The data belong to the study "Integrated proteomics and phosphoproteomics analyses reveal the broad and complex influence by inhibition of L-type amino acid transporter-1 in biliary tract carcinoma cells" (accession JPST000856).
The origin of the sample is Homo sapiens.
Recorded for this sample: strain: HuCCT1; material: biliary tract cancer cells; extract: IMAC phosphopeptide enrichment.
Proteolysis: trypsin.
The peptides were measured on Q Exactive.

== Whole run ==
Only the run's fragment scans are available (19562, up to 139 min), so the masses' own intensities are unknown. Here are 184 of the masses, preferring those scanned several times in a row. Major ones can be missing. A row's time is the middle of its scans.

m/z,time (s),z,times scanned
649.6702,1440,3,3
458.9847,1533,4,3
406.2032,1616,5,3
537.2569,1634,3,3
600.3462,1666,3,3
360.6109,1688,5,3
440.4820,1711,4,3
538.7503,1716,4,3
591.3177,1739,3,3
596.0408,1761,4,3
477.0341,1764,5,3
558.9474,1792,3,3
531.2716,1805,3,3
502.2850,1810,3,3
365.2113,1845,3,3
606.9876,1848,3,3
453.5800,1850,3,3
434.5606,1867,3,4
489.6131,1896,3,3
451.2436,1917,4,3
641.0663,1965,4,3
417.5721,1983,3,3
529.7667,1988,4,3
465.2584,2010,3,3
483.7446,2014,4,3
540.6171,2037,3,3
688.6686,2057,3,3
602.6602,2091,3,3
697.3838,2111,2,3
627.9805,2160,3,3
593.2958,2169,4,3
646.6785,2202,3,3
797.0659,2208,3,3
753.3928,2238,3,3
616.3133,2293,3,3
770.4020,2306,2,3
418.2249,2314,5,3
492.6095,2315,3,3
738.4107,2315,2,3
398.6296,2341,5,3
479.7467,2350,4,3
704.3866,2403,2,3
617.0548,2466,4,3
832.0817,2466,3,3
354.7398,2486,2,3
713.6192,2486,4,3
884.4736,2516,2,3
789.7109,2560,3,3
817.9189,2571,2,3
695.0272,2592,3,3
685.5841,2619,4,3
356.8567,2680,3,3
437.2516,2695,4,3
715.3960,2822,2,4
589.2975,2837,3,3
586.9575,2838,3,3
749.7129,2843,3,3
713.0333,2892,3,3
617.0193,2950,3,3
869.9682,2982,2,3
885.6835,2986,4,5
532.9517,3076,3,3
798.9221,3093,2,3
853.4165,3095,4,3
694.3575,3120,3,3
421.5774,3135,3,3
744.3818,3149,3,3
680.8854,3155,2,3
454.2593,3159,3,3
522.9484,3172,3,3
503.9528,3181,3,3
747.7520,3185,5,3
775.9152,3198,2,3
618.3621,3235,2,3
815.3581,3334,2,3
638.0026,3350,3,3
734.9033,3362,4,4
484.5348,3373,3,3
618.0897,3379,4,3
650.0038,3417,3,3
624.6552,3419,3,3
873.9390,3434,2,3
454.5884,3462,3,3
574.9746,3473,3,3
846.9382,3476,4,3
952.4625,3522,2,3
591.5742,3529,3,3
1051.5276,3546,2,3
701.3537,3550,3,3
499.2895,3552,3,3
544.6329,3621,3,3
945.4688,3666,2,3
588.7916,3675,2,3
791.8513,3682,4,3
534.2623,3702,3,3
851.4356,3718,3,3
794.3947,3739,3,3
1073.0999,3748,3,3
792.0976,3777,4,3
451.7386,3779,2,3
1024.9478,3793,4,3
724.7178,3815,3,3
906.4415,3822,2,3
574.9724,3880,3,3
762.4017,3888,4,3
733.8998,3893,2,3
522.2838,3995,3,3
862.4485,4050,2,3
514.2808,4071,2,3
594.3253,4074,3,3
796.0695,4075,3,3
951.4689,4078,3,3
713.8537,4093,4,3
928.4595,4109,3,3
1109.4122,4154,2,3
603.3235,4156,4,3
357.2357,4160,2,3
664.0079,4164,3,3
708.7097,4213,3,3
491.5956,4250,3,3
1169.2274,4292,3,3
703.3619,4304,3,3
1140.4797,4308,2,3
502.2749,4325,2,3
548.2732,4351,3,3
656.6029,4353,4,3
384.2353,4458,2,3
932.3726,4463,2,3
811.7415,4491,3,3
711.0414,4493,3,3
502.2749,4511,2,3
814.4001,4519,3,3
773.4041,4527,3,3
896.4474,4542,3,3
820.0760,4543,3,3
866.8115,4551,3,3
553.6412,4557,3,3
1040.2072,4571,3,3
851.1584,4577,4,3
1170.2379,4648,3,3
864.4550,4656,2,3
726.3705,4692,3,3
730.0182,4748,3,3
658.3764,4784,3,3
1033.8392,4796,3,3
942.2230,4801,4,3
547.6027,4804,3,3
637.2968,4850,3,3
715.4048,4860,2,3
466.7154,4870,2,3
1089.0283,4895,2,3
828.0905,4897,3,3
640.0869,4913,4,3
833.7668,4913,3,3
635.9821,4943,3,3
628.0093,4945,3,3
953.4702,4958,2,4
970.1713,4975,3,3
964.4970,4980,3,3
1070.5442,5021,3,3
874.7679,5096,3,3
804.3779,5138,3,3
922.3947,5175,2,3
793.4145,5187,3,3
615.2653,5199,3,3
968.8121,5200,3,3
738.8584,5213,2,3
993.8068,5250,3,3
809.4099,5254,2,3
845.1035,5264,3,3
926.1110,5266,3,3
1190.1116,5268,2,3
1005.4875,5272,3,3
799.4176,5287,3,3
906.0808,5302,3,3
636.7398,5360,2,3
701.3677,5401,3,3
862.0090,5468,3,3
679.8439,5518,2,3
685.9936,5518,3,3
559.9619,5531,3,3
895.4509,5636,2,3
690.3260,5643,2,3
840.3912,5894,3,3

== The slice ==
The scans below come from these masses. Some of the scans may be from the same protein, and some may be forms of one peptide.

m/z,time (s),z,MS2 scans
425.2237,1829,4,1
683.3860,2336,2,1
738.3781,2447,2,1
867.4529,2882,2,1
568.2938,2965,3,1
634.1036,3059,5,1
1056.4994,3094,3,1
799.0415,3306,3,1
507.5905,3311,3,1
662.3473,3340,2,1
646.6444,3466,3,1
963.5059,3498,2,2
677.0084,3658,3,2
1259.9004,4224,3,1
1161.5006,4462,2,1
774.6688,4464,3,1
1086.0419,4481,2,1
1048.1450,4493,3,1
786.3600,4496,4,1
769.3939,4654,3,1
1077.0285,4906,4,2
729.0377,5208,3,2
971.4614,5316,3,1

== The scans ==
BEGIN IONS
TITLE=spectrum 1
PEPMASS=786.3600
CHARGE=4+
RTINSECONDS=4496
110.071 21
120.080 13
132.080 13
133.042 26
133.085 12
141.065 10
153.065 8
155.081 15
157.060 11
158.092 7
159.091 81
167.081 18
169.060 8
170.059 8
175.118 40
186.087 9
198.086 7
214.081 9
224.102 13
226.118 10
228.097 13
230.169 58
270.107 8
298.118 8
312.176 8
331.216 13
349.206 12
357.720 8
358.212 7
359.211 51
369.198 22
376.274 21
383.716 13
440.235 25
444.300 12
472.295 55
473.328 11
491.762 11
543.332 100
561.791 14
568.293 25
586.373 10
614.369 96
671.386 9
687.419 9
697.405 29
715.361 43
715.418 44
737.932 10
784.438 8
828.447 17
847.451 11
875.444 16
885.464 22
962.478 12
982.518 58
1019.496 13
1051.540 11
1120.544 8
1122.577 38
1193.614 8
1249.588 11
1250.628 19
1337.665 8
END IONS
Ion assignments:
ion	m/z
Imm-H	110.071
Imm-F	120.080
Imm-C(cam)	133.042
int(PG)	155.081
y1-NH3	158.092
Imm-W	159.091
y1	175.118
int(GQ)	186.087
whole tag	230.169
y2	312.176
a1	331.216
b1	359.211
y3	369.198
y4	440.235
a2	444.300
b2	472.295
y9(2+)	491.762
b3	543.332
y11-H3PO4(2+)	561.791
y5	568.293
a4	586.373
b4	614.369
a5	687.419
b5-H2O	697.405
y6	715.361
b5	715.418
y7	828.447
a6	847.451
b6	875.444
y8	885.464
b7	962.478
y9	982.518
b8	1019.496
y10-H3PO4	1051.540
b9	1120.544
y11-H3PO4	1122.577
y12-H3PO4	1193.614
b10	1249.588
y13-H3PO4	1250.628
y14-H3PO4	1337.665
Assignment: [TMT6plex]-EIAATC[Carbamidomethyl]SGTEWGQSSGAAS[Phospho]PGLFQAGHR
Probability correct: 0.99
Source protein: Protein numb homolog (NUMB, P49757)

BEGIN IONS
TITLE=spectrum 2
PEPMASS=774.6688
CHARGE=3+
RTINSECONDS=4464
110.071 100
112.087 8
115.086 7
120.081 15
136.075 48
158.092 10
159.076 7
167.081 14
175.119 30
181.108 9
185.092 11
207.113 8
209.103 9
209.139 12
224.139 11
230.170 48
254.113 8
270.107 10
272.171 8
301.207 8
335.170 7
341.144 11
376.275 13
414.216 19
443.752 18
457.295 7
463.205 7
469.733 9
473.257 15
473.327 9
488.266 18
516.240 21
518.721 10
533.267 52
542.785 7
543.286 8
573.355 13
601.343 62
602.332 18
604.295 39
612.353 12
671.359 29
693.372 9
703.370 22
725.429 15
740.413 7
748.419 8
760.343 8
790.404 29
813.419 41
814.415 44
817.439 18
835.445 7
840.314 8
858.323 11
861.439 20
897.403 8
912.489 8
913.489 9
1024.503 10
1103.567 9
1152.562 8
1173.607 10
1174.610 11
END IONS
Ion assignments:
ion	m/z
Imm-R-NH3	112.087
Imm-Y	136.075
y1-NH3	158.092
y1	175.119
whole tag	230.170
b3-H3PO4	473.257
y5-NH3	516.240
y5	533.267
b4-H3PO4	604.295
y7	703.370
y8	790.404
b6-H3PO4	858.323
y9	861.439
y10	1024.503
y12	1152.562
Assignment: [TMT6plex]-SSS[Phospho]MSS[Phospho]LTGAYASGIPSSSR
Probability correct: 0.25
Alternatives: [TMT6plex]-SSS[Phospho]MS[Phospho]SLTGAYASGIPSSSR (0.20); [TMT6plex]-SS[Phospho]SMSS[Phospho]LTGAYASGIPSSSR (0.15); [TMT6plex]-SS[Phospho]SMS[Phospho]SLTGAYASGIPSSSR (0.10)
The peaks do not settle the modification site.
Source protein: Nuclear envelope pore membrane protein POM 121 (POM121, Q96HA1), if the peptide is right

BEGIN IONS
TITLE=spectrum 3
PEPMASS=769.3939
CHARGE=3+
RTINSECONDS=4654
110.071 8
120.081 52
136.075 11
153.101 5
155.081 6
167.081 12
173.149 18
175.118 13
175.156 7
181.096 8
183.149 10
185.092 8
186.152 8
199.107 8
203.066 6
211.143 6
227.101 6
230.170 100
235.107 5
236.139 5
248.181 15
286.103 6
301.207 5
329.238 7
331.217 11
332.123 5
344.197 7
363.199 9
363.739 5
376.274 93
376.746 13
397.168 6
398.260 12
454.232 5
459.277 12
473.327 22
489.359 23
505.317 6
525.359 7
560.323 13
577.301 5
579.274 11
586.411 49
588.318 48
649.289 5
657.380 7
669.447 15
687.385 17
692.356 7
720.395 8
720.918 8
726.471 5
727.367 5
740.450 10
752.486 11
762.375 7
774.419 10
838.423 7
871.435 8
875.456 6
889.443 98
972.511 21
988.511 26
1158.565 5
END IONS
Ion assignments:
ion	m/z
Imm-F	120.081
int(PI-CO)	183.149
int(SD)	203.066
int(PI)	211.143
whole tag	230.170
int(FS)	235.107
b1	331.217
y1	376.274
b2	459.277
y2	489.359
a3	560.323
y3	586.411
b3	588.318
y4-H3PO4	669.447
b4	687.385
b5	774.419
b6-H2O	871.435
y14-H3PO4(2+)	875.456
b6	889.443
b7	988.511
Assignment: [TMT6plex]-TQEVSDVFSDTTT[Phospho]PIK[TMT6plex]
Probability correct: 0.85
Source protein: Vinculin (VCL, P18206)

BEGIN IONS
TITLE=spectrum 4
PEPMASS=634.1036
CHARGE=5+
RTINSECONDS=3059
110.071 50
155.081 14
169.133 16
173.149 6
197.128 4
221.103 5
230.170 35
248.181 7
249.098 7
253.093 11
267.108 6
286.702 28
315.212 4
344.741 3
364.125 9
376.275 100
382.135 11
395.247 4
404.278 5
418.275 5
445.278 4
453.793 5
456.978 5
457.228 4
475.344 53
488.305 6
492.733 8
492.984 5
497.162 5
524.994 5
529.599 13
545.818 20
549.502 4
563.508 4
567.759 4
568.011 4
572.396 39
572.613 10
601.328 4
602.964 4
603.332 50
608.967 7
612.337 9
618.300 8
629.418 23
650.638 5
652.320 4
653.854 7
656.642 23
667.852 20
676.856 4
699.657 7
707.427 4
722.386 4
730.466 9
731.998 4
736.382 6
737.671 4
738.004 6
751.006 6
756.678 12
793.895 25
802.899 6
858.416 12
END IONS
Ion assignments:
ion	m/z
Imm-H	110.071
int(GP)	155.081
int(PV-CO)	169.133
int(PV)	197.128
whole tag	230.170
int(EH-H2O)	249.098
int(HD)	253.093
int(EH)	267.108
y3(2+)	286.702
y4(2+)	315.212
b2(2+)	344.741
int(DEH-H2O)	364.125
y1	376.275
int(DEH)	382.135
b3(2+)	418.275
b4-NH3(2+)	445.278
b4(2+)	453.793
y2	475.344
b5-H3PO4(2+)	488.305
int(DDEH)	497.162
b6-H3PO4(2+)	545.818
y3	572.396
b7-H3PO4(2+)	603.332
y4	629.418
b7(2+)	652.320
b8-H3PO4(2+)	667.852
y5	730.466
b9-H3PO4(2+)	736.382
b10-H3PO4(2+)	793.895
b11-H3PO4(2+)	858.416
Assignment: [TMT6plex]-TK[TMT6plex]FAS[Phospho]DDEHDEHDENGATGPVK[TMT6plex]
Probability correct: 0.98
Source protein: Lupus La protein (SSB, P05455)

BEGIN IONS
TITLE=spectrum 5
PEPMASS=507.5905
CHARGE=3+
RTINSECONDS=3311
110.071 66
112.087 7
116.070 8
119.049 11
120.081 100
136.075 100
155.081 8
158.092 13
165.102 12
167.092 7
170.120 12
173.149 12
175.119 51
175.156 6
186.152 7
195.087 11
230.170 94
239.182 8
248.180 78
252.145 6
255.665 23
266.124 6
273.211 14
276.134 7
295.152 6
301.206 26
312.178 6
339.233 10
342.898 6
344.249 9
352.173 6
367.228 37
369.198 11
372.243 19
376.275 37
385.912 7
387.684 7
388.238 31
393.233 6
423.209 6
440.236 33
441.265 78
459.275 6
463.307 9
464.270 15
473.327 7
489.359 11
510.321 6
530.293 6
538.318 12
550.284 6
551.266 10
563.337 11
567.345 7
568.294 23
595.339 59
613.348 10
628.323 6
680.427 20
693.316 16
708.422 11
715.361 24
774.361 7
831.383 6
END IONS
Relative to scan 1, this peptide measures about 1621.66 Da lighter. The peaks in common include scan 1's y1, y2, y3, y4, y5 and y6.
Ion assignments:
ion	m/z
Imm-H	110.071
Imm-R-NH3	112.087
Imm-F	120.081
int(PG)	155.081
y1-NH3	158.092
int(GH-CO)	167.092
y1	175.119
int(GH)	195.087
whole tag	230.170
int(AGH)	266.124
a1	273.211
y5-NH3(2+)	276.134
y2-NH3	295.152
b1	301.206
y2	312.178
a2	344.249
y3-NH3	352.173
y3	369.198
b2	372.243
y4-NH3	423.209
y4	440.236
b3-H3PO4	441.265
b4-H3PO4	538.318
y5-NH3	551.266
y5	568.294
b5-H3PO4	595.339
b5	693.316
b6-H3PO4	708.422
y6	715.361
Assignment: [TMT6plex]-AAS[Phospho]PGLFQAGHR
Probability correct: 0.99
Source protein: Protein numb homolog (NUMB, P49757)

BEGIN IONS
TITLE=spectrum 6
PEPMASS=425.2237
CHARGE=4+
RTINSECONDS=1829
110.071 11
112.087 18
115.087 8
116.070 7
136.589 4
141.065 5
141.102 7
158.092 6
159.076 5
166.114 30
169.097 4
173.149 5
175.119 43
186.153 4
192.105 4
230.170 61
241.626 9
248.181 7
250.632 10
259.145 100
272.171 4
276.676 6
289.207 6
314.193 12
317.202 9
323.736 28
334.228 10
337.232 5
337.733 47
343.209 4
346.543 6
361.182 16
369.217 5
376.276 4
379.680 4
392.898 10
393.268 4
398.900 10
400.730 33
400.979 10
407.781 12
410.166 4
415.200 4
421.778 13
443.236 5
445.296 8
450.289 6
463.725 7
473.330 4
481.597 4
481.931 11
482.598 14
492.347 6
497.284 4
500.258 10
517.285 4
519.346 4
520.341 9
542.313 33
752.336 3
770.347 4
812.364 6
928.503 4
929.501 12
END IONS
Ion assignments:
ion	m/z
Imm-R-NH3	112.087
int(PA-CO)	141.102
y1-NH3	158.092
y2(2+)	166.114
int(PA)	169.097
y1	175.119
whole tag	230.170
y4-NH3(2+)	250.632
y4(2+)	259.145
a1	289.207
y2-NH3	314.193
b1	317.202
b2(2+)	337.733
y7-H3PO4(2+)	379.680
prec-H3PO4(4+)	400.730
prec-H3PO4(4+) iso1	400.979
y8-H3PO4(2+)	415.200
b4(2+)	421.778
y3-NH3	443.236
b5(2+)	450.289
y9-H3PO4(2+)	463.725
y4-NH3	500.258
y4	517.285
b7-H3PO4(2+)	542.313
Assignment: [TMT6plex]-SK[TMT6plex]PAGS[Phospho]DGERR
Probability correct: 0.99
Source protein: Heterogeneous nuclear ribonucleoprotein U-like protein 2 (HNRNPUL2, Q1KMD3)

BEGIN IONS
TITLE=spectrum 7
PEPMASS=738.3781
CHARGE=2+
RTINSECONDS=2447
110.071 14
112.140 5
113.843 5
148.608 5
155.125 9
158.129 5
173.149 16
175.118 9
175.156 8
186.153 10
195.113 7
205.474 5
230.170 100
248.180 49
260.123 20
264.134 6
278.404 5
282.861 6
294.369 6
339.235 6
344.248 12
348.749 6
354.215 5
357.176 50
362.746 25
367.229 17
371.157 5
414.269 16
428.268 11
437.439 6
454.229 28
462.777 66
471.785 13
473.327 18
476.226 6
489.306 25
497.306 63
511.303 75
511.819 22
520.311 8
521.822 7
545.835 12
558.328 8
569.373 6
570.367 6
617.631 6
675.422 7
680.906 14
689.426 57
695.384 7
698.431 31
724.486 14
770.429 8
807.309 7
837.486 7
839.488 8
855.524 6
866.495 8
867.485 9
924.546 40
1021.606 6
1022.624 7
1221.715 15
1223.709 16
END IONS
Ion assignments:
ion	m/z
Imm-H	110.071
whole tag	230.170
y3	260.123
a1	339.235
y4	357.176
b1	367.229
y5	454.229
b4-H3PO4(2+)	462.777
b5-H3PO4(2+)	511.303
b2	724.486
b3	855.524
b4-H3PO4	924.546
b5-H3PO4	1021.606
Assignment: [TMT6plex]-HK[TMT6plex]MS[Phospho]PPPSG
Probability correct: 0.99
Source protein: Isoform 2 of Ribonucleoprotein PTB-binding 1 (RAVER1, Q8IY67-2)

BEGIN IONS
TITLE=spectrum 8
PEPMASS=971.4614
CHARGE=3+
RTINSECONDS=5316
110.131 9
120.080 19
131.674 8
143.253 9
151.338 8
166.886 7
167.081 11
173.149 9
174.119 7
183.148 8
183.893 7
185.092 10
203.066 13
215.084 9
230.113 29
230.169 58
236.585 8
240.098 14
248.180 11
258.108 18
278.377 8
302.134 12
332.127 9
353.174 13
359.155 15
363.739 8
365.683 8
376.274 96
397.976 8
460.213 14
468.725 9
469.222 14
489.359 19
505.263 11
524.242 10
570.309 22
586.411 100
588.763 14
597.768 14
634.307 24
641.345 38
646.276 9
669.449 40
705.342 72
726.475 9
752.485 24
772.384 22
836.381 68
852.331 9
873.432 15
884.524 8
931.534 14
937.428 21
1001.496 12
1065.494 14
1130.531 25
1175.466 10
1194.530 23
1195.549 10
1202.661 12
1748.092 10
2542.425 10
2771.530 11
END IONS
Against scan 3, the neutral mass is about 606.20 Da heavier. The peaks in common include that scan's y1, y2 and y3. Shifted by that mass: that scan's b1 to 937.428 (b6 here), b2 to 1065.494 (b7 here), b3 to 1194.530 (b8 here).
Ion assignments:
ion	m/z
Imm-F	120.080
int(SD)	203.066
int(TQ)	230.113
whole tag	230.169
int(QE-H2O)	240.098
int(QE)	258.108
int(VSD)	302.134
int(EAM)	332.127
int(TQE)	359.155
y1	376.274
y2	489.359
b2	505.263
b3-CH4SO	570.309
y3	586.411
b3	634.307
b4-CH4SO	641.345
y4-H3PO4	669.449
b4	705.342
b5-CH4SO	772.384
b5	836.381
b6-CH4SO	873.432
b6	937.428
b7-CH4SO	1001.496
b7	1065.494
b8-CH4SO	1130.531
b8	1194.530
y19-H2O(2+)	1195.549
Assignment: [TMT6plex]-M[Oxidation]QEAMTQEVSDVFSDTTT[Phospho]PIK[TMT6plex]
Probability correct: 0.95
Source protein: Vinculin (VCL, P18206)

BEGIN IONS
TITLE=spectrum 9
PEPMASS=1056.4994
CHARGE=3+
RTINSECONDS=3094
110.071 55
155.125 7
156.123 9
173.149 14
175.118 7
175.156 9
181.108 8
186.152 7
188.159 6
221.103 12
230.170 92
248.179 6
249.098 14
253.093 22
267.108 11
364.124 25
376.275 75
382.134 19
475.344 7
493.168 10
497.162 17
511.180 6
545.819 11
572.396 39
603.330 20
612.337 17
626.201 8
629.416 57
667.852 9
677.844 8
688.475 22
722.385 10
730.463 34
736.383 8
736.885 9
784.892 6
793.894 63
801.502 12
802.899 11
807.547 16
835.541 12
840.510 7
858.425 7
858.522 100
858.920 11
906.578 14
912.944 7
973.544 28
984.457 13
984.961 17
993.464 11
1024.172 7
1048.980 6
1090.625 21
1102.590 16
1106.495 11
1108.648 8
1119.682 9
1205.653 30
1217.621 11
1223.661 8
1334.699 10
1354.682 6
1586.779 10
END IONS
Ion assignments:
ion	m/z
Imm-H	110.071
whole tag	230.170
int(EH-H2O)	249.098
int(HD)	253.093
int(EH)	267.108
int(DEH-H2O)	364.124
y1	376.275
int(DEH)	382.134
y2	475.344
int(DDEH)	497.162
int(EHDE)	511.180
b6-H3PO4(2+)	545.819
y3	572.396
b7-H3PO4(2+)	603.330
y4	629.416
b8-H3PO4(2+)	667.852
b2	688.475
y5	730.463
b9-H3PO4(2+)	736.383
b9-H3PO4(2+) iso1	736.885
b10-H3PO4(2+)	793.894
y6	801.502
a3	807.547
b3	835.541
y7-H2O	840.510
y7	858.522
b4	906.578
b13-H3PO4(2+)	984.457
b13-H3PO4(2+) iso1	984.961
b14-H3PO4(2+)	1048.980
b6-H3PO4	1090.625
b7-H3PO4	1205.653
b8-H3PO4	1334.699
b10-H3PO4	1586.779
Assignment: [TMT6plex]-TK[TMT6plex]FAS[Phospho]DDEHDEHDENGATGPVK[TMT6plex] isolated at M+1
Probability correct: 0.99
Source protein: Lupus La protein (SSB, P05455)

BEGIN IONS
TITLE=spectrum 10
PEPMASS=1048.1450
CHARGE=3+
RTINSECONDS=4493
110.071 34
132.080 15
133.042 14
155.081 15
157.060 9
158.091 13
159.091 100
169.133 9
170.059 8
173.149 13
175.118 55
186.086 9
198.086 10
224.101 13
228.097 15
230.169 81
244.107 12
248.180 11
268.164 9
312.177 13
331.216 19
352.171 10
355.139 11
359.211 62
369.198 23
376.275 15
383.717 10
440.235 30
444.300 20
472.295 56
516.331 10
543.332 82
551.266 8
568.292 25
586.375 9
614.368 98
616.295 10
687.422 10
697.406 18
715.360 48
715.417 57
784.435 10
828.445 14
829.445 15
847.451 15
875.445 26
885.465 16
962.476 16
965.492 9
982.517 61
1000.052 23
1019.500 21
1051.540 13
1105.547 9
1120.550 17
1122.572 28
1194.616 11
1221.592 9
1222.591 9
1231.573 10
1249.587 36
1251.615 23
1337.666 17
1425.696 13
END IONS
The same neutral mass as scan 1, in a different charge state and at about the same time. Shared peaks include scan 1's y2, y3, y4, y5, y6, y7, y8 and y9.
Ion assignments:
ion	m/z
Imm-H	110.071
Imm-C(cam)	133.042
int(PG)	155.081
y1-NH3	158.091
Imm-W	159.091
y1	175.118
int(GQ)	186.086
whole tag	230.169
int(WG)	244.107
int(PGL)	268.164
y2	312.177
a1	331.216
y3-NH3	352.171
b1	359.211
y3	369.198
y4	440.235
a2	444.300
b2	472.295
b3	543.332
y5-NH3	551.266
y5	568.292
a4	586.375
b4	614.368
a5	687.422
b5-H2O	697.406
y6	715.360
b5	715.417
y7	828.445
a6	847.451
b6	875.445
y8	885.465
b7	962.476
y9-NH3	965.492
y9	982.517
b8	1019.500
y10-H3PO4	1051.540
b9	1120.550
y11-H3PO4	1122.572
a10	1221.592
a10 iso1	1222.591
b10-H2O	1231.573
b10	1249.587
y14-H3PO4	1337.666
Assignment: [TMT6plex]-EIAATC[Carbamidomethyl]SGTEWGQSSGAAS[Phospho]PGLFQAGHR
Probability correct: 0.99
Source protein: Protein numb homolog (NUMB, P49757)

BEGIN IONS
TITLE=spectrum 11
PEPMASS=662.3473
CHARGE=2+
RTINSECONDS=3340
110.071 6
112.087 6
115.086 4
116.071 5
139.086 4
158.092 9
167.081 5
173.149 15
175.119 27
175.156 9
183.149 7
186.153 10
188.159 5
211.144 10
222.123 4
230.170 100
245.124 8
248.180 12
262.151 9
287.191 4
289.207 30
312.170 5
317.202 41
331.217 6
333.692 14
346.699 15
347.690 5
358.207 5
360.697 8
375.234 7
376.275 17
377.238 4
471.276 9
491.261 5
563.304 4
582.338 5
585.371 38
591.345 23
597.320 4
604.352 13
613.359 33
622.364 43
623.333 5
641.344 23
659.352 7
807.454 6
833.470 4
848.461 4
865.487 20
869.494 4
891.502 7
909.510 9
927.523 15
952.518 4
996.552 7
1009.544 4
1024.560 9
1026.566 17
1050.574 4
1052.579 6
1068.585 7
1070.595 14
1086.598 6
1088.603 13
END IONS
Ion assignments:
ion	m/z
Imm-R-NH3	112.087
y1-NH3	158.092
y1	175.119
whole tag	230.170
y2-NH3	245.124
y2	262.151
a1	289.207
b1	317.202
y3-NH3	358.207
y3	375.234
b3	471.276
y5	585.371
prec-H3PO4(2+)	613.359
b5-H3PO4	641.344
y9-H3PO4	909.510
Assignment: [TMT6plex]-SPGTS[Phospho]PLLSR
Probability correct: 0.90
Alternatives: [TMT6plex]-SPGT[Phospho]SPLLSR (0.10)
The peaks do not settle the modification site.
Source protein: La-related protein 6 (LARP6, Q9BRS8)

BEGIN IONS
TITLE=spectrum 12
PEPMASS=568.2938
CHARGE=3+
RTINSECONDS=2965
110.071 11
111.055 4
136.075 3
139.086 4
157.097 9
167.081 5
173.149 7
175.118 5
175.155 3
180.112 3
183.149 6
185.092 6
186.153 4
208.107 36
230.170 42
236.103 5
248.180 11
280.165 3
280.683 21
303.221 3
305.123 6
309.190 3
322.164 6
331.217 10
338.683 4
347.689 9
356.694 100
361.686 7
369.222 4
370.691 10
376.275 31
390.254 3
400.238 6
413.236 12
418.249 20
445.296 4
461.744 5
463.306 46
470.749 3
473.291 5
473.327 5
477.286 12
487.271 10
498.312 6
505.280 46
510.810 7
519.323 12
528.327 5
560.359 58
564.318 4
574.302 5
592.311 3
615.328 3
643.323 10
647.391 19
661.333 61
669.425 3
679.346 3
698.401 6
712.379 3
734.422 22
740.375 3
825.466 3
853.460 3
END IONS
Ion assignments:
ion	m/z
int(SP-CO)	157.097
int(SP-H2O)	167.081
int(SP)	185.092
whole tag	230.170
y3(2+)	280.683
a1	303.221
b1	331.217
y1	376.275
a2	390.254
b2-H2O	400.238
b2	418.249
y2-H2O	445.296
y2	463.306
a3	477.286
b3-H2O	487.271
b3	505.280
y3	560.359
a4	564.318
b4-H2O	574.302
b4	592.311
y4	647.391
b5-H3PO4	661.333
y5	734.422
Assignment: [TMT6plex]-TSSSS[Phospho]PLSSPSK[TMT6plex]
Probability correct: 0.98
Source protein: Testis-expressed protein 2 (TEX2, Q8IWB9)

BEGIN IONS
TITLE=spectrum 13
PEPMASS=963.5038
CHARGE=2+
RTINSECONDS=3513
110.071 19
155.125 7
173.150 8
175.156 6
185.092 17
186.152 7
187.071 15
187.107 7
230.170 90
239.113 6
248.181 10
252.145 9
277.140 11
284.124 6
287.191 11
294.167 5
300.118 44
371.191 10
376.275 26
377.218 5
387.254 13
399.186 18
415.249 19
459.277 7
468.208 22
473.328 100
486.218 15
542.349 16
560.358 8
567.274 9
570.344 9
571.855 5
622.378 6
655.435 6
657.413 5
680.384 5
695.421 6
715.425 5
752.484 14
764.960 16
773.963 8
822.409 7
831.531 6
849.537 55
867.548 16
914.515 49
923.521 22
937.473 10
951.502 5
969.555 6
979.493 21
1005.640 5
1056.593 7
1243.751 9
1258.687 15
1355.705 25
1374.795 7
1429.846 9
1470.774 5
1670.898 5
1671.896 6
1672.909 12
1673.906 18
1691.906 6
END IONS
Ion assignments:
ion	m/z
Imm-H	110.071
b2	185.092
int(AD)	187.071
int(VS)	187.107
whole tag	230.170
int(TH)	239.113
int(HR)	294.167
b3	300.118
a4	371.191
y1	376.275
b4	399.186
b5-H2O	468.208
y2	473.328
b5	486.218
y3-H3PO4	542.349
b6-H2O	567.274
y8-H3PO4(2+)	571.855
y9-H3PO4(2+)	622.378
y4-H3PO4	655.435
y11-H3PO4(2+)	715.425
y5-H3PO4	752.484
y12-H3PO4(2+)	764.960
y6-H3PO4	849.537
prec-H3PO4(2+)	914.515
a9	951.502
b9	979.493
y7-H3PO4	1005.640
y9-H3PO4	1243.751
b13-H3PO4	1355.705
y11-H3PO4	1429.846
Assignment: [Acetyl]-AADVSVTHRPPLS[Phospho]PK[TMT6plex]
Probability correct: 0.99
Source protein: Isoform 2 of Ribonucleoprotein PTB-binding 1 (RAVER1, Q8IY67-2) (or a close relative)

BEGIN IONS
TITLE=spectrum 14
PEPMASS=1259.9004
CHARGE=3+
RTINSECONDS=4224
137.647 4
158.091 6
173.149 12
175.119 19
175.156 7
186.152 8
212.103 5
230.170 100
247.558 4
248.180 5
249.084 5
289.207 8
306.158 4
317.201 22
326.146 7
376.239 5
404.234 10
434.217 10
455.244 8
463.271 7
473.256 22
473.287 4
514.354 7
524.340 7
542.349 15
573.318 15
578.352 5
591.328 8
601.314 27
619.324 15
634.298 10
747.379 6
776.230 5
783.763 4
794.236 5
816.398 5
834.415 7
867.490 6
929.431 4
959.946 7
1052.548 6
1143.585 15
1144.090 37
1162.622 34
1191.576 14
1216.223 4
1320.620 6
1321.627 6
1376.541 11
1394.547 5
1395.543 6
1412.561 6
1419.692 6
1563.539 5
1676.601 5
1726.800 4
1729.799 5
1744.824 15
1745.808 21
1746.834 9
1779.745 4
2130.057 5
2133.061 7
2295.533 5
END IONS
Ion assignments:
ion	m/z
y1-NH3	158.091
y1	175.119
int(PGG)	212.103
whole tag	230.170
a1	289.207
y2	306.158
b1	317.201
int(PGGN)	326.146
a2	376.239
b2	404.234
y3	434.217
a3	463.271
b3-H2O	473.256
int(PSK[TMT6plex]-H2O)	524.340
int(PSK[TMT6plex])	542.349
a4	591.328
b4-H2O	601.314
b4	619.324
y5	634.298
y6	747.379
y7-H2O	816.398
y7	834.415
y20(2+)	1143.585
y20(2+) iso1	1144.090
y11	1191.576
y12	1320.620
y12 iso1	1321.627
b11-H3PO4	1394.547
b11-H3PO4 iso1	1395.543
y13	1419.692
b13	1676.601
y17-H2O	1726.800
y17	1744.824
Assignment: [TMT6plex]-SSSQPS[Phospho]SC[Carbamidomethyl]C[Carbamidomethyl]SDPSK[TMT6plex]PGGNVEGATQSLAEQMR
Probability correct: 0.50
Alternatives: [TMT6plex]-SSSQPSS[Phospho]C[Carbamidomethyl]C[Carbamidomethyl]SDPSK[TMT6plex]PGGNVEGATQSLAEQMR (0.30); [TMT6plex]-SSSQPSSC[Carbamidomethyl]C[Carbamidomethyl]S[Phospho]DPSK[TMT6plex]PGGNVEGATQSLAEQMR (0.10)
The peaks do not settle the modification site.
Source protein: Sequestosome-1 (SQSTM1, Q13501)

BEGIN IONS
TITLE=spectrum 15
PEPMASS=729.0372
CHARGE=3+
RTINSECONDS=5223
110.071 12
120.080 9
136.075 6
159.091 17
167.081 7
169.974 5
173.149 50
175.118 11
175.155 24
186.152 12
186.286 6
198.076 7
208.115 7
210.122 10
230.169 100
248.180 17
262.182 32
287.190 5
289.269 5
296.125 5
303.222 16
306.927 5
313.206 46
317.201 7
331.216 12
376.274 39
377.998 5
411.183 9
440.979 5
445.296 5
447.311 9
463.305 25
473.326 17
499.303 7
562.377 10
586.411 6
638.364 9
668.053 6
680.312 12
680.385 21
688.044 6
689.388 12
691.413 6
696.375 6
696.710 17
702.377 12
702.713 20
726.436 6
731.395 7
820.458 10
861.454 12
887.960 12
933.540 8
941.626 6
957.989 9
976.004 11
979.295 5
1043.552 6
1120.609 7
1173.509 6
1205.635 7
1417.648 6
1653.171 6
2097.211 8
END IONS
Ion assignments:
ion	m/z
Imm-W	159.091
whole tag	230.169
y1	376.274
b1	411.183
y2-H2O	445.296
y2	463.305
y3	562.377
y8(2+)	638.364
y4	691.413
prec-H3PO4(3+)	696.375
y10(2+)	731.395
y5	820.458
y13(2+)	887.960
y6	933.540
Assignment: [TMT6plex]-T[Phospho]PSEADRWLEEVSK[TMT6plex]
Probability correct: 0.95
Source protein: Protein numb homolog (NUMB, P49757)

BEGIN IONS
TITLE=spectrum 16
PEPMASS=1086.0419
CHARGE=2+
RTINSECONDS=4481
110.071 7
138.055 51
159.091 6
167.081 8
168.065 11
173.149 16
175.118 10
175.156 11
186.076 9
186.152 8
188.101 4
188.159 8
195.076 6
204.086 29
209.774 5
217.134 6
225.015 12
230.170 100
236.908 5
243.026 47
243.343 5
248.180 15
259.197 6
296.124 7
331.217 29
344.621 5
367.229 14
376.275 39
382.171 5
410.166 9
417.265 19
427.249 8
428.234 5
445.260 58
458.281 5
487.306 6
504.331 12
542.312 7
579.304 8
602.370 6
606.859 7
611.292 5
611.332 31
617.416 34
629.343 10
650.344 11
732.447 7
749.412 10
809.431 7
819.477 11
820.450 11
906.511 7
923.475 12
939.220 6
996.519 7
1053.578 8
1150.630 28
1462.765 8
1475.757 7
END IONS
Ion assignments:
ion	m/z
whole tag	230.170
b1	331.217
y1	376.275
a2	417.265
b2-H2O	427.249
b2-NH3	428.234
b2	445.260
y2-NH3	487.306
y2	504.331
b3	542.312
b4-H3PO4	611.332
y3	617.416
y4	732.447
b6-H3PO4	809.431
y5	819.477
y6	906.511
b7-H3PO4	923.475
y7	1053.578
y8	1150.630
y11	1462.765
Assignment: [TMT6plex]-TNPS[Phospho]PTNPFSSDLQK[TMT6plex]
Probability correct: 0.75
Alternatives: [TMT6plex]-TNPSPT[Phospho]NPFSSDLQK[TMT6plex] (0.20)
The peaks do not settle the modification site.
Source protein: Protein numb homolog (NUMB, P49757)

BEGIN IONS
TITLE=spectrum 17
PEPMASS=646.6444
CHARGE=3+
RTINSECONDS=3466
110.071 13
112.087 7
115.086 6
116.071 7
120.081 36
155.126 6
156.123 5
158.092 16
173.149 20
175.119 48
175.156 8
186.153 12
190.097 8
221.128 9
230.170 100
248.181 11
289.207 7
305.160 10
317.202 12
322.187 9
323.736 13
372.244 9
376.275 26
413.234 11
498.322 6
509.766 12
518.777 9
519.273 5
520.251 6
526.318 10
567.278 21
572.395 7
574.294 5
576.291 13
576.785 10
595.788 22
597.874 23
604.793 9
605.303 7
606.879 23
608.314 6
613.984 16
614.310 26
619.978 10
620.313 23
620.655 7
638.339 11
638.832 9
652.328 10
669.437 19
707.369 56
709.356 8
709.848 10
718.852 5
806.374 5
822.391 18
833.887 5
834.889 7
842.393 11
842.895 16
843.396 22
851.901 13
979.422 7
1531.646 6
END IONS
Ion assignments:
ion	m/z
Imm-R-NH3	112.087
Imm-F	120.081
y1-NH3	158.092
y1	175.119
whole tag	230.170
a1	289.207
y2-NH3	305.160
b1	317.202
y2	322.187
b3-H3PO4(2+)	372.244
b5-H3PO4(2+)	509.766
y4-H2O	519.273
y4-NH3	520.251
b6-H3PO4(2+)	567.278
b7-H3PO4(2+)	595.788
prec-H3PO4(3+)	613.984
b8-H3PO4(2+)	652.328
y6	707.369
b9-H3PO4(2+)	709.356
Assignment: [TMT6plex]-SK[TMT6plex]S[Phospho]C[Carbamidomethyl]DDGLNTFR
Probability correct: 0.95
Alternatives: [TMT6plex]-S[Phospho]K[TMT6plex]SC[Carbamidomethyl]DDGLNTFR (0.05)
The peaks do not settle the modification site.
Source protein: Rho GTPase-activating protein 23 (ARHGAP23, Q9P227)

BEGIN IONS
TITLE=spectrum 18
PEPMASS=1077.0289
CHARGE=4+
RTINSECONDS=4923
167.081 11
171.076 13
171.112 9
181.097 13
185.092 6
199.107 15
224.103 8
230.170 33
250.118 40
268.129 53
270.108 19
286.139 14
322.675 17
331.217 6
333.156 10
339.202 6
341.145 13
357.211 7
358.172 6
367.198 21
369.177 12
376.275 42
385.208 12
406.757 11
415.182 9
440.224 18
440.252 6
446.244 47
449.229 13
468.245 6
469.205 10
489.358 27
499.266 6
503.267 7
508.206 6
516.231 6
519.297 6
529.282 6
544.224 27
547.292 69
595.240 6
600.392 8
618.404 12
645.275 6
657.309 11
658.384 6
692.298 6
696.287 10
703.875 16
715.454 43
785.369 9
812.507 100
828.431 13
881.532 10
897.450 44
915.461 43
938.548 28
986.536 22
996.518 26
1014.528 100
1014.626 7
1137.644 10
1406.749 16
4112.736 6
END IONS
Ion assignments:
ion	m/z
int(PS-H2O)	167.081
int(TP-CO)	171.112
int(TP-H2O)	181.097
int(PS)	185.092
int(TP)	199.107
whole tag	230.170
int(PTS-H2O)	268.129
int(PGD)	270.108
int(PTS)	286.139
b1	331.217
int(PGDA)	341.145
int(PPSS)	369.177
y1	376.275
int(SVPT)	385.208
y5(2+)	406.757
int(PSTE)	415.182
b2	446.244
int(PPSSV)	468.245
int(PGDAQ)	469.205
y2	489.358
a3	519.297
b3-H2O	529.282
int(PSTEE)	544.224
b3	547.292
y3-H2O	600.392
y3	618.404
int(PSTEEI)	657.309
y12-H3PO4(2+)	703.875
y4	715.454
y5	812.507
b6	828.431
y6-H3PO4	881.532
b7-H2O	897.450
b7	915.461
y7-H3PO4	938.548
a8	986.536
b8-H2O	996.518
b8	1014.528
y9-H3PO4	1137.644
y12-H3PO4	1406.749
Assignment: [TMT6plex]-TDTPPSSVPTSVISTPSTEEIQSETPGDAQGS[Phospho]PPELK[TMT6plex]
Probability correct: 0.90
Source protein: Chromatin assembly factor 1 subunit B (CHAF1B, Q13112)

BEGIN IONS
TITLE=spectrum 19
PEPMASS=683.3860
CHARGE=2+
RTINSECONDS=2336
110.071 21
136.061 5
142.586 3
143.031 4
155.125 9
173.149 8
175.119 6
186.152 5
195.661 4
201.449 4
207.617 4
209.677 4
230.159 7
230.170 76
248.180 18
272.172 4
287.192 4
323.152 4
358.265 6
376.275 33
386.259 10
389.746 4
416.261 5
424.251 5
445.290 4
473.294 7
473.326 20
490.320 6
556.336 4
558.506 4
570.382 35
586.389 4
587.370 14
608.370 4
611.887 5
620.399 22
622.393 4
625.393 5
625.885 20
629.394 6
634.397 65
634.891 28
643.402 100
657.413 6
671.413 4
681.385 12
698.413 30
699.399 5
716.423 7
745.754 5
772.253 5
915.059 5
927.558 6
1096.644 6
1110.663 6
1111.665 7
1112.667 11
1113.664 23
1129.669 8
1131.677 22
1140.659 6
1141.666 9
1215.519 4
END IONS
Ion assignments:
ion	m/z
whole tag	230.170
b1	287.192
a2	358.265
y1	376.275
b2	386.259
b3	473.294
y2	473.326
y3	570.382
b4	629.394
prec-H3PO4(2+)	634.397
b5-H3PO4	698.413
Assignment: [TMT6plex]-GVSRS[Phospho]PPK[TMT6plex]
Probability correct: 0.98
Source protein: Smad nuclear-interacting protein 1 (SNIP1, Q8TAD8)

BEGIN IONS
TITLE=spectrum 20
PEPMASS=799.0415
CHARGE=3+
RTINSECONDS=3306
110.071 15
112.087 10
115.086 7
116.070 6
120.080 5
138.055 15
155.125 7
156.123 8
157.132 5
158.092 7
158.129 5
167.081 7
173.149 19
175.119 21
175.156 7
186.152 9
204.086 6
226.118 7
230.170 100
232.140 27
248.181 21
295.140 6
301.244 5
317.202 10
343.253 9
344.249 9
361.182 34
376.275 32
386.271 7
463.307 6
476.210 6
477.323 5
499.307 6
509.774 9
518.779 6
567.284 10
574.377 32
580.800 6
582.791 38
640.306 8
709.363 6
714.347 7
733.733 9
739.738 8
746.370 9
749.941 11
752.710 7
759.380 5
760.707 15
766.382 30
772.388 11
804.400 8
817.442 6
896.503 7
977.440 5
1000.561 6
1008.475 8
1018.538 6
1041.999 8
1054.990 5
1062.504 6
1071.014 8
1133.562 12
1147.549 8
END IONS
Ion assignments:
ion	m/z
Imm-R-NH3	112.087
Imm-F	120.080
y1-NH3	158.092
y1	175.119
whole tag	230.170
y2	232.140
b1	317.202
y3	361.182
y4	476.210
b5-H3PO4(2+)	509.774
b6-H3PO4(2+)	567.284
y10(2+)	582.791
y11(2+)	640.306
b9-H3PO4(2+)	709.363
prec-H3PO4(3+)	766.382
y8-NH3	977.440
b5-H3PO4	1018.538
b6-H3PO4	1133.562
y10-NH3	1147.549
Assignment: [TMT6plex]-SK[TMT6plex]S[Phospho]C[Carbamidomethyl]DDGLNTFRDEGR
Probability correct: 0.85
Alternatives: [TMT6plex]-S[Phospho]K[TMT6plex]SC[Carbamidomethyl]DDGLNTFRDEGR (0.15)
The peaks do not settle the modification site.
Source protein: Rho GTPase-activating protein 23 (ARHGAP23, Q9P227)

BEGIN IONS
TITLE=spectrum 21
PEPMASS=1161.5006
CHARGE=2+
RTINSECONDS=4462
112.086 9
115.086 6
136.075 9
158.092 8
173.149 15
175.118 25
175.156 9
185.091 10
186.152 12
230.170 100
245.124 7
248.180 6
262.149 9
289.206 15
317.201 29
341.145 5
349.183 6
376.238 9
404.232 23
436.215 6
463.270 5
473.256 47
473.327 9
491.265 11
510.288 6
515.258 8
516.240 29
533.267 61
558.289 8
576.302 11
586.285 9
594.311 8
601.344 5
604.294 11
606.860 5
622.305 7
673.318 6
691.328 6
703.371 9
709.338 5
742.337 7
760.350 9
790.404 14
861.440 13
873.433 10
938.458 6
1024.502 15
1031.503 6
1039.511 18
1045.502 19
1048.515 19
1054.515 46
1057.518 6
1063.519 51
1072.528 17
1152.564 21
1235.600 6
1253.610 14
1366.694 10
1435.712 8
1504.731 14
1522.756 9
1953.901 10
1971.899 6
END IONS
Ion assignments:
ion	m/z
Imm-R-NH3	112.086
Imm-Y	136.075
y1-NH3	158.092
y1	175.118
int(PS)	185.091
whole tag	230.170
y2-NH3	245.124
y2	262.149
a1	289.206
b1	317.201
y3	349.183
a2	376.238
b2	404.232
y4	436.215
a3	463.270
b3-H2O	473.256
b3	491.265
y5-H2O	515.258
y5-NH3	516.240
y5	533.267
a4	594.311
b4-H2O	604.294
b4	622.305
b5-H3PO4	691.328
y7	703.371
y8	790.404
y9	861.440
y10	1024.502
y12	1152.564
y13-H2O	1235.600
y13	1253.610
y14	1366.694
y15-H3PO4	1435.712
Assignment: [TMT6plex]-SSSMS[Phospho]S[Phospho]LTGAYASGIPSSSR
Probability correct: 0.95
Source protein: Nuclear envelope pore membrane protein POM 121 (POM121, Q96HA1)

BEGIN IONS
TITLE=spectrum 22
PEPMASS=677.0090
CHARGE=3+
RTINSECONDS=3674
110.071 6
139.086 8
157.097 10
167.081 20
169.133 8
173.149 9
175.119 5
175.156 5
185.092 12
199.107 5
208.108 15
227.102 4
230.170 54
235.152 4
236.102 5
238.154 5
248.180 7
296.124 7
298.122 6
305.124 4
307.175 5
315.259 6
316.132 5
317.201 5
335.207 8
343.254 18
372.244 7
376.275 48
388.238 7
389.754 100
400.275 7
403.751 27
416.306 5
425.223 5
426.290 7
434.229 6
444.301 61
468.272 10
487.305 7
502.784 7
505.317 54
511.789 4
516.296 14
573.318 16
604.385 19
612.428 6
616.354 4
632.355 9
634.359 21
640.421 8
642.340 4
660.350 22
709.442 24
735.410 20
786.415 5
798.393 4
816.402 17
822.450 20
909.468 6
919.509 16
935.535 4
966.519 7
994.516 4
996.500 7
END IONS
Ion assignments:
ion	m/z
whole tag	230.170
a1	315.259
b1	343.254
y1	376.275
a2	416.306
b2-H2O	426.290
b2	444.301
y2-H2O	487.305
y2	505.317
a4	612.428
y3-H2O	616.354
y3	634.359
b4	640.421
b5-H3PO4	709.442
y4	735.410
y6	909.468
b7-H3PO4	935.535
y7	996.500
Assignment: [TMT6plex]-LTPVS[Phospho]PESSSTEEK[TMT6plex]
Probability correct: 0.99
Source protein: Sequestosome-1 (SQSTM1, Q13501)

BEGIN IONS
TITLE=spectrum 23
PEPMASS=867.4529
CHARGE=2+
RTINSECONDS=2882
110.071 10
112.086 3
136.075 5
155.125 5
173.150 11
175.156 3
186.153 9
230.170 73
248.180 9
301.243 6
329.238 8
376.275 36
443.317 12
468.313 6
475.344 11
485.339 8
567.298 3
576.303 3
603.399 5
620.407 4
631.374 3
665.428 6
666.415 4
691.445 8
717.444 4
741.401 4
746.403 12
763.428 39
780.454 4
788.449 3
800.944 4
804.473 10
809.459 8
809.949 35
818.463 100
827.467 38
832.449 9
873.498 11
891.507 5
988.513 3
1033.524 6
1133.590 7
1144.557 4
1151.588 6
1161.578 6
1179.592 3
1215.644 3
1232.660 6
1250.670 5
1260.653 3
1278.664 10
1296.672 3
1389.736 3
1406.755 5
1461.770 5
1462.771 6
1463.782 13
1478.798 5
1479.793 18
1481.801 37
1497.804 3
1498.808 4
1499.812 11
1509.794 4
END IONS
Ion assignments:
ion	m/z
Imm-R-NH3	112.086
Imm-Y	136.075
whole tag	230.170
a1	301.243
b1	329.238
y1	376.275
b2-NH3	468.313
y2	475.344
b2	485.339
y8-H3PO4(2+)	576.303
y3	603.399
a3	620.407
b3-NH3	631.374
y4	717.444
b4-NH3	746.403
b4	763.428
y5	804.473
prec-H3PO4(2+)	818.463
b5-H3PO4	832.449
y6-H3PO4	873.498
b7-H3PO4	1033.524
y8-H3PO4	1151.588
b8-H3PO4	1161.578
b9-H3PO4	1260.653
Assignment: [TMT6plex]-VRYDS[Phospho]SNQVK[TMT6plex]
Probability correct: 0.95
Source protein: Methyl-CpG-binding domain protein 3 (MBD3, O95983)

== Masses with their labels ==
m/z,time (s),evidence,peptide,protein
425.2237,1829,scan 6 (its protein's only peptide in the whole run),[TMT6plex]-SK[TMT6plex]PAGS[Phospho]DGERR,HNRNPUL2 (rests on one peptide)
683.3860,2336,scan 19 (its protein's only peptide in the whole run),[TMT6plex]-GVSRS[Phospho]PPK[TMT6plex],SNIP1 (rests on one peptide)
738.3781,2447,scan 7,[TMT6plex]-HK[TMT6plex]MS[Phospho]PPPSG,RAVER1
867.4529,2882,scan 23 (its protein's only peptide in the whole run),[TMT6plex]-VRYDS[Phospho]SNQVK[TMT6plex],MBD3 (rests on one peptide)
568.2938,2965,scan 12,[TMT6plex]-TSSSS[Phospho]PLSSPSK[TMT6plex],TEX2
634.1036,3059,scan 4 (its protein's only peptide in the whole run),[TMT6plex]-TK[TMT6plex]FAS[Phospho]DDEHDEHDENGATGPVK[TMT6plex],SSB (rests on one peptide)
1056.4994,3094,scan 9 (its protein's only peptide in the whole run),[TMT6plex]-TK[TMT6plex]FAS[Phospho]DDEHDEHDENGATGPVK[TMT6plex] isolated at M+1,SSB (rests on one peptide)
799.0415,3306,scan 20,[TMT6plex]-SK[TMT6plex]S[Phospho]C[Carbamidomethyl]DDGLNTFRDEGR (site uncertain),ARHGAP23
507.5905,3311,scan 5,[TMT6plex]-AAS[Phospho]PGLFQAGHR,NUMB
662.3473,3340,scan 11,[TMT6plex]-SPGTS[Phospho]PLLSR (site uncertain),LARP6
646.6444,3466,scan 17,[TMT6plex]-SK[TMT6plex]S[Phospho]C[Carbamidomethyl]DDGLNTFR (site uncertain),ARHGAP23
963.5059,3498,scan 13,[Acetyl]-AADVSVTHRPPLS[Phospho]PK[TMT6plex],RAVER1 (or a close relative)
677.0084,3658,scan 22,[TMT6plex]-LTPVS[Phospho]PESSSTEEK[TMT6plex],SQSTM1
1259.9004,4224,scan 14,[TMT6plex]-SSSQPS[Phospho]SC[Carbamidomethyl]C[Carbamidomethyl]SDPSK[TMT6plex]PGGNVEGATQSLAEQMR (site uncertain),SQSTM1
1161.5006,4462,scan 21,[TMT6plex]-SSSMS[Phospho]S[Phospho]LTGAYASGIPSSSR,POM121
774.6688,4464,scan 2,[TMT6plex]-SSS[Phospho]MSS[Phospho]LTGAYASGIPSSSR (only a guess),"POM121, if the peptide is right"
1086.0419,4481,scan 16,[TMT6plex]-TNPS[Phospho]PTNPFSSDLQK[TMT6plex] (site uncertain),NUMB
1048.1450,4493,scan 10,[TMT6plex]-EIAATC[Carbamidomethyl]SGTEWGQSSGAAS[Phospho]PGLFQAGHR,NUMB
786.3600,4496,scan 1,[TMT6plex]-EIAATC[Carbamidomethyl]SGTEWGQSSGAAS[Phospho]PGLFQAGHR,NUMB
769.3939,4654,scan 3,[TMT6plex]-TQEVSDVFSDTTT[Phospho]PIK[TMT6plex],VCL
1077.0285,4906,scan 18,[TMT6plex]-TDTPPSSVPTSVISTPSTEEIQSETPGDAQGS[Phospho]PPELK[TMT6plex],CHAF1B
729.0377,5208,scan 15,[TMT6plex]-T[Phospho]PSEADRWLEEVSK[TMT6plex],NUMB
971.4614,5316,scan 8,[TMT6plex]-M[Oxidation]QEAMTQEVSDVFSDTTT[Phospho]PIK[TMT6plex],VCL

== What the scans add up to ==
- Scans 1, 5, 10, 15 and 16: 4 peptides of Protein numb homolog (NUMB, P49757). These scans cover residues 407-434, 436-449 and 631-645 of its 651 residues.
- Scans 3 and 8: 2 peptides of Vinculin (VCL, P18206). These scans cover residues 587-607 of its 1134 residues.
- Scans 7 and 13: 2 peptides of Isoform 2 of Ribonucleoprotein PTB-binding 1 (RAVER1, Q8IY67-2). These scans cover residues 2-16 and 614-622 of its 739 residues. 1 of the peptides could also come from a close relative.
- Scans 14 and 22: 2 peptides of Sequestosome-1 (SQSTM1, Q13501). These scans cover residues 268-312 of its 440 residues.
- Scans 17 and 20: 2 peptides of Rho GTPase-activating protein 23 (ARHGAP23, Q9P227). These scans cover residues 621-636 of its 1491 residues.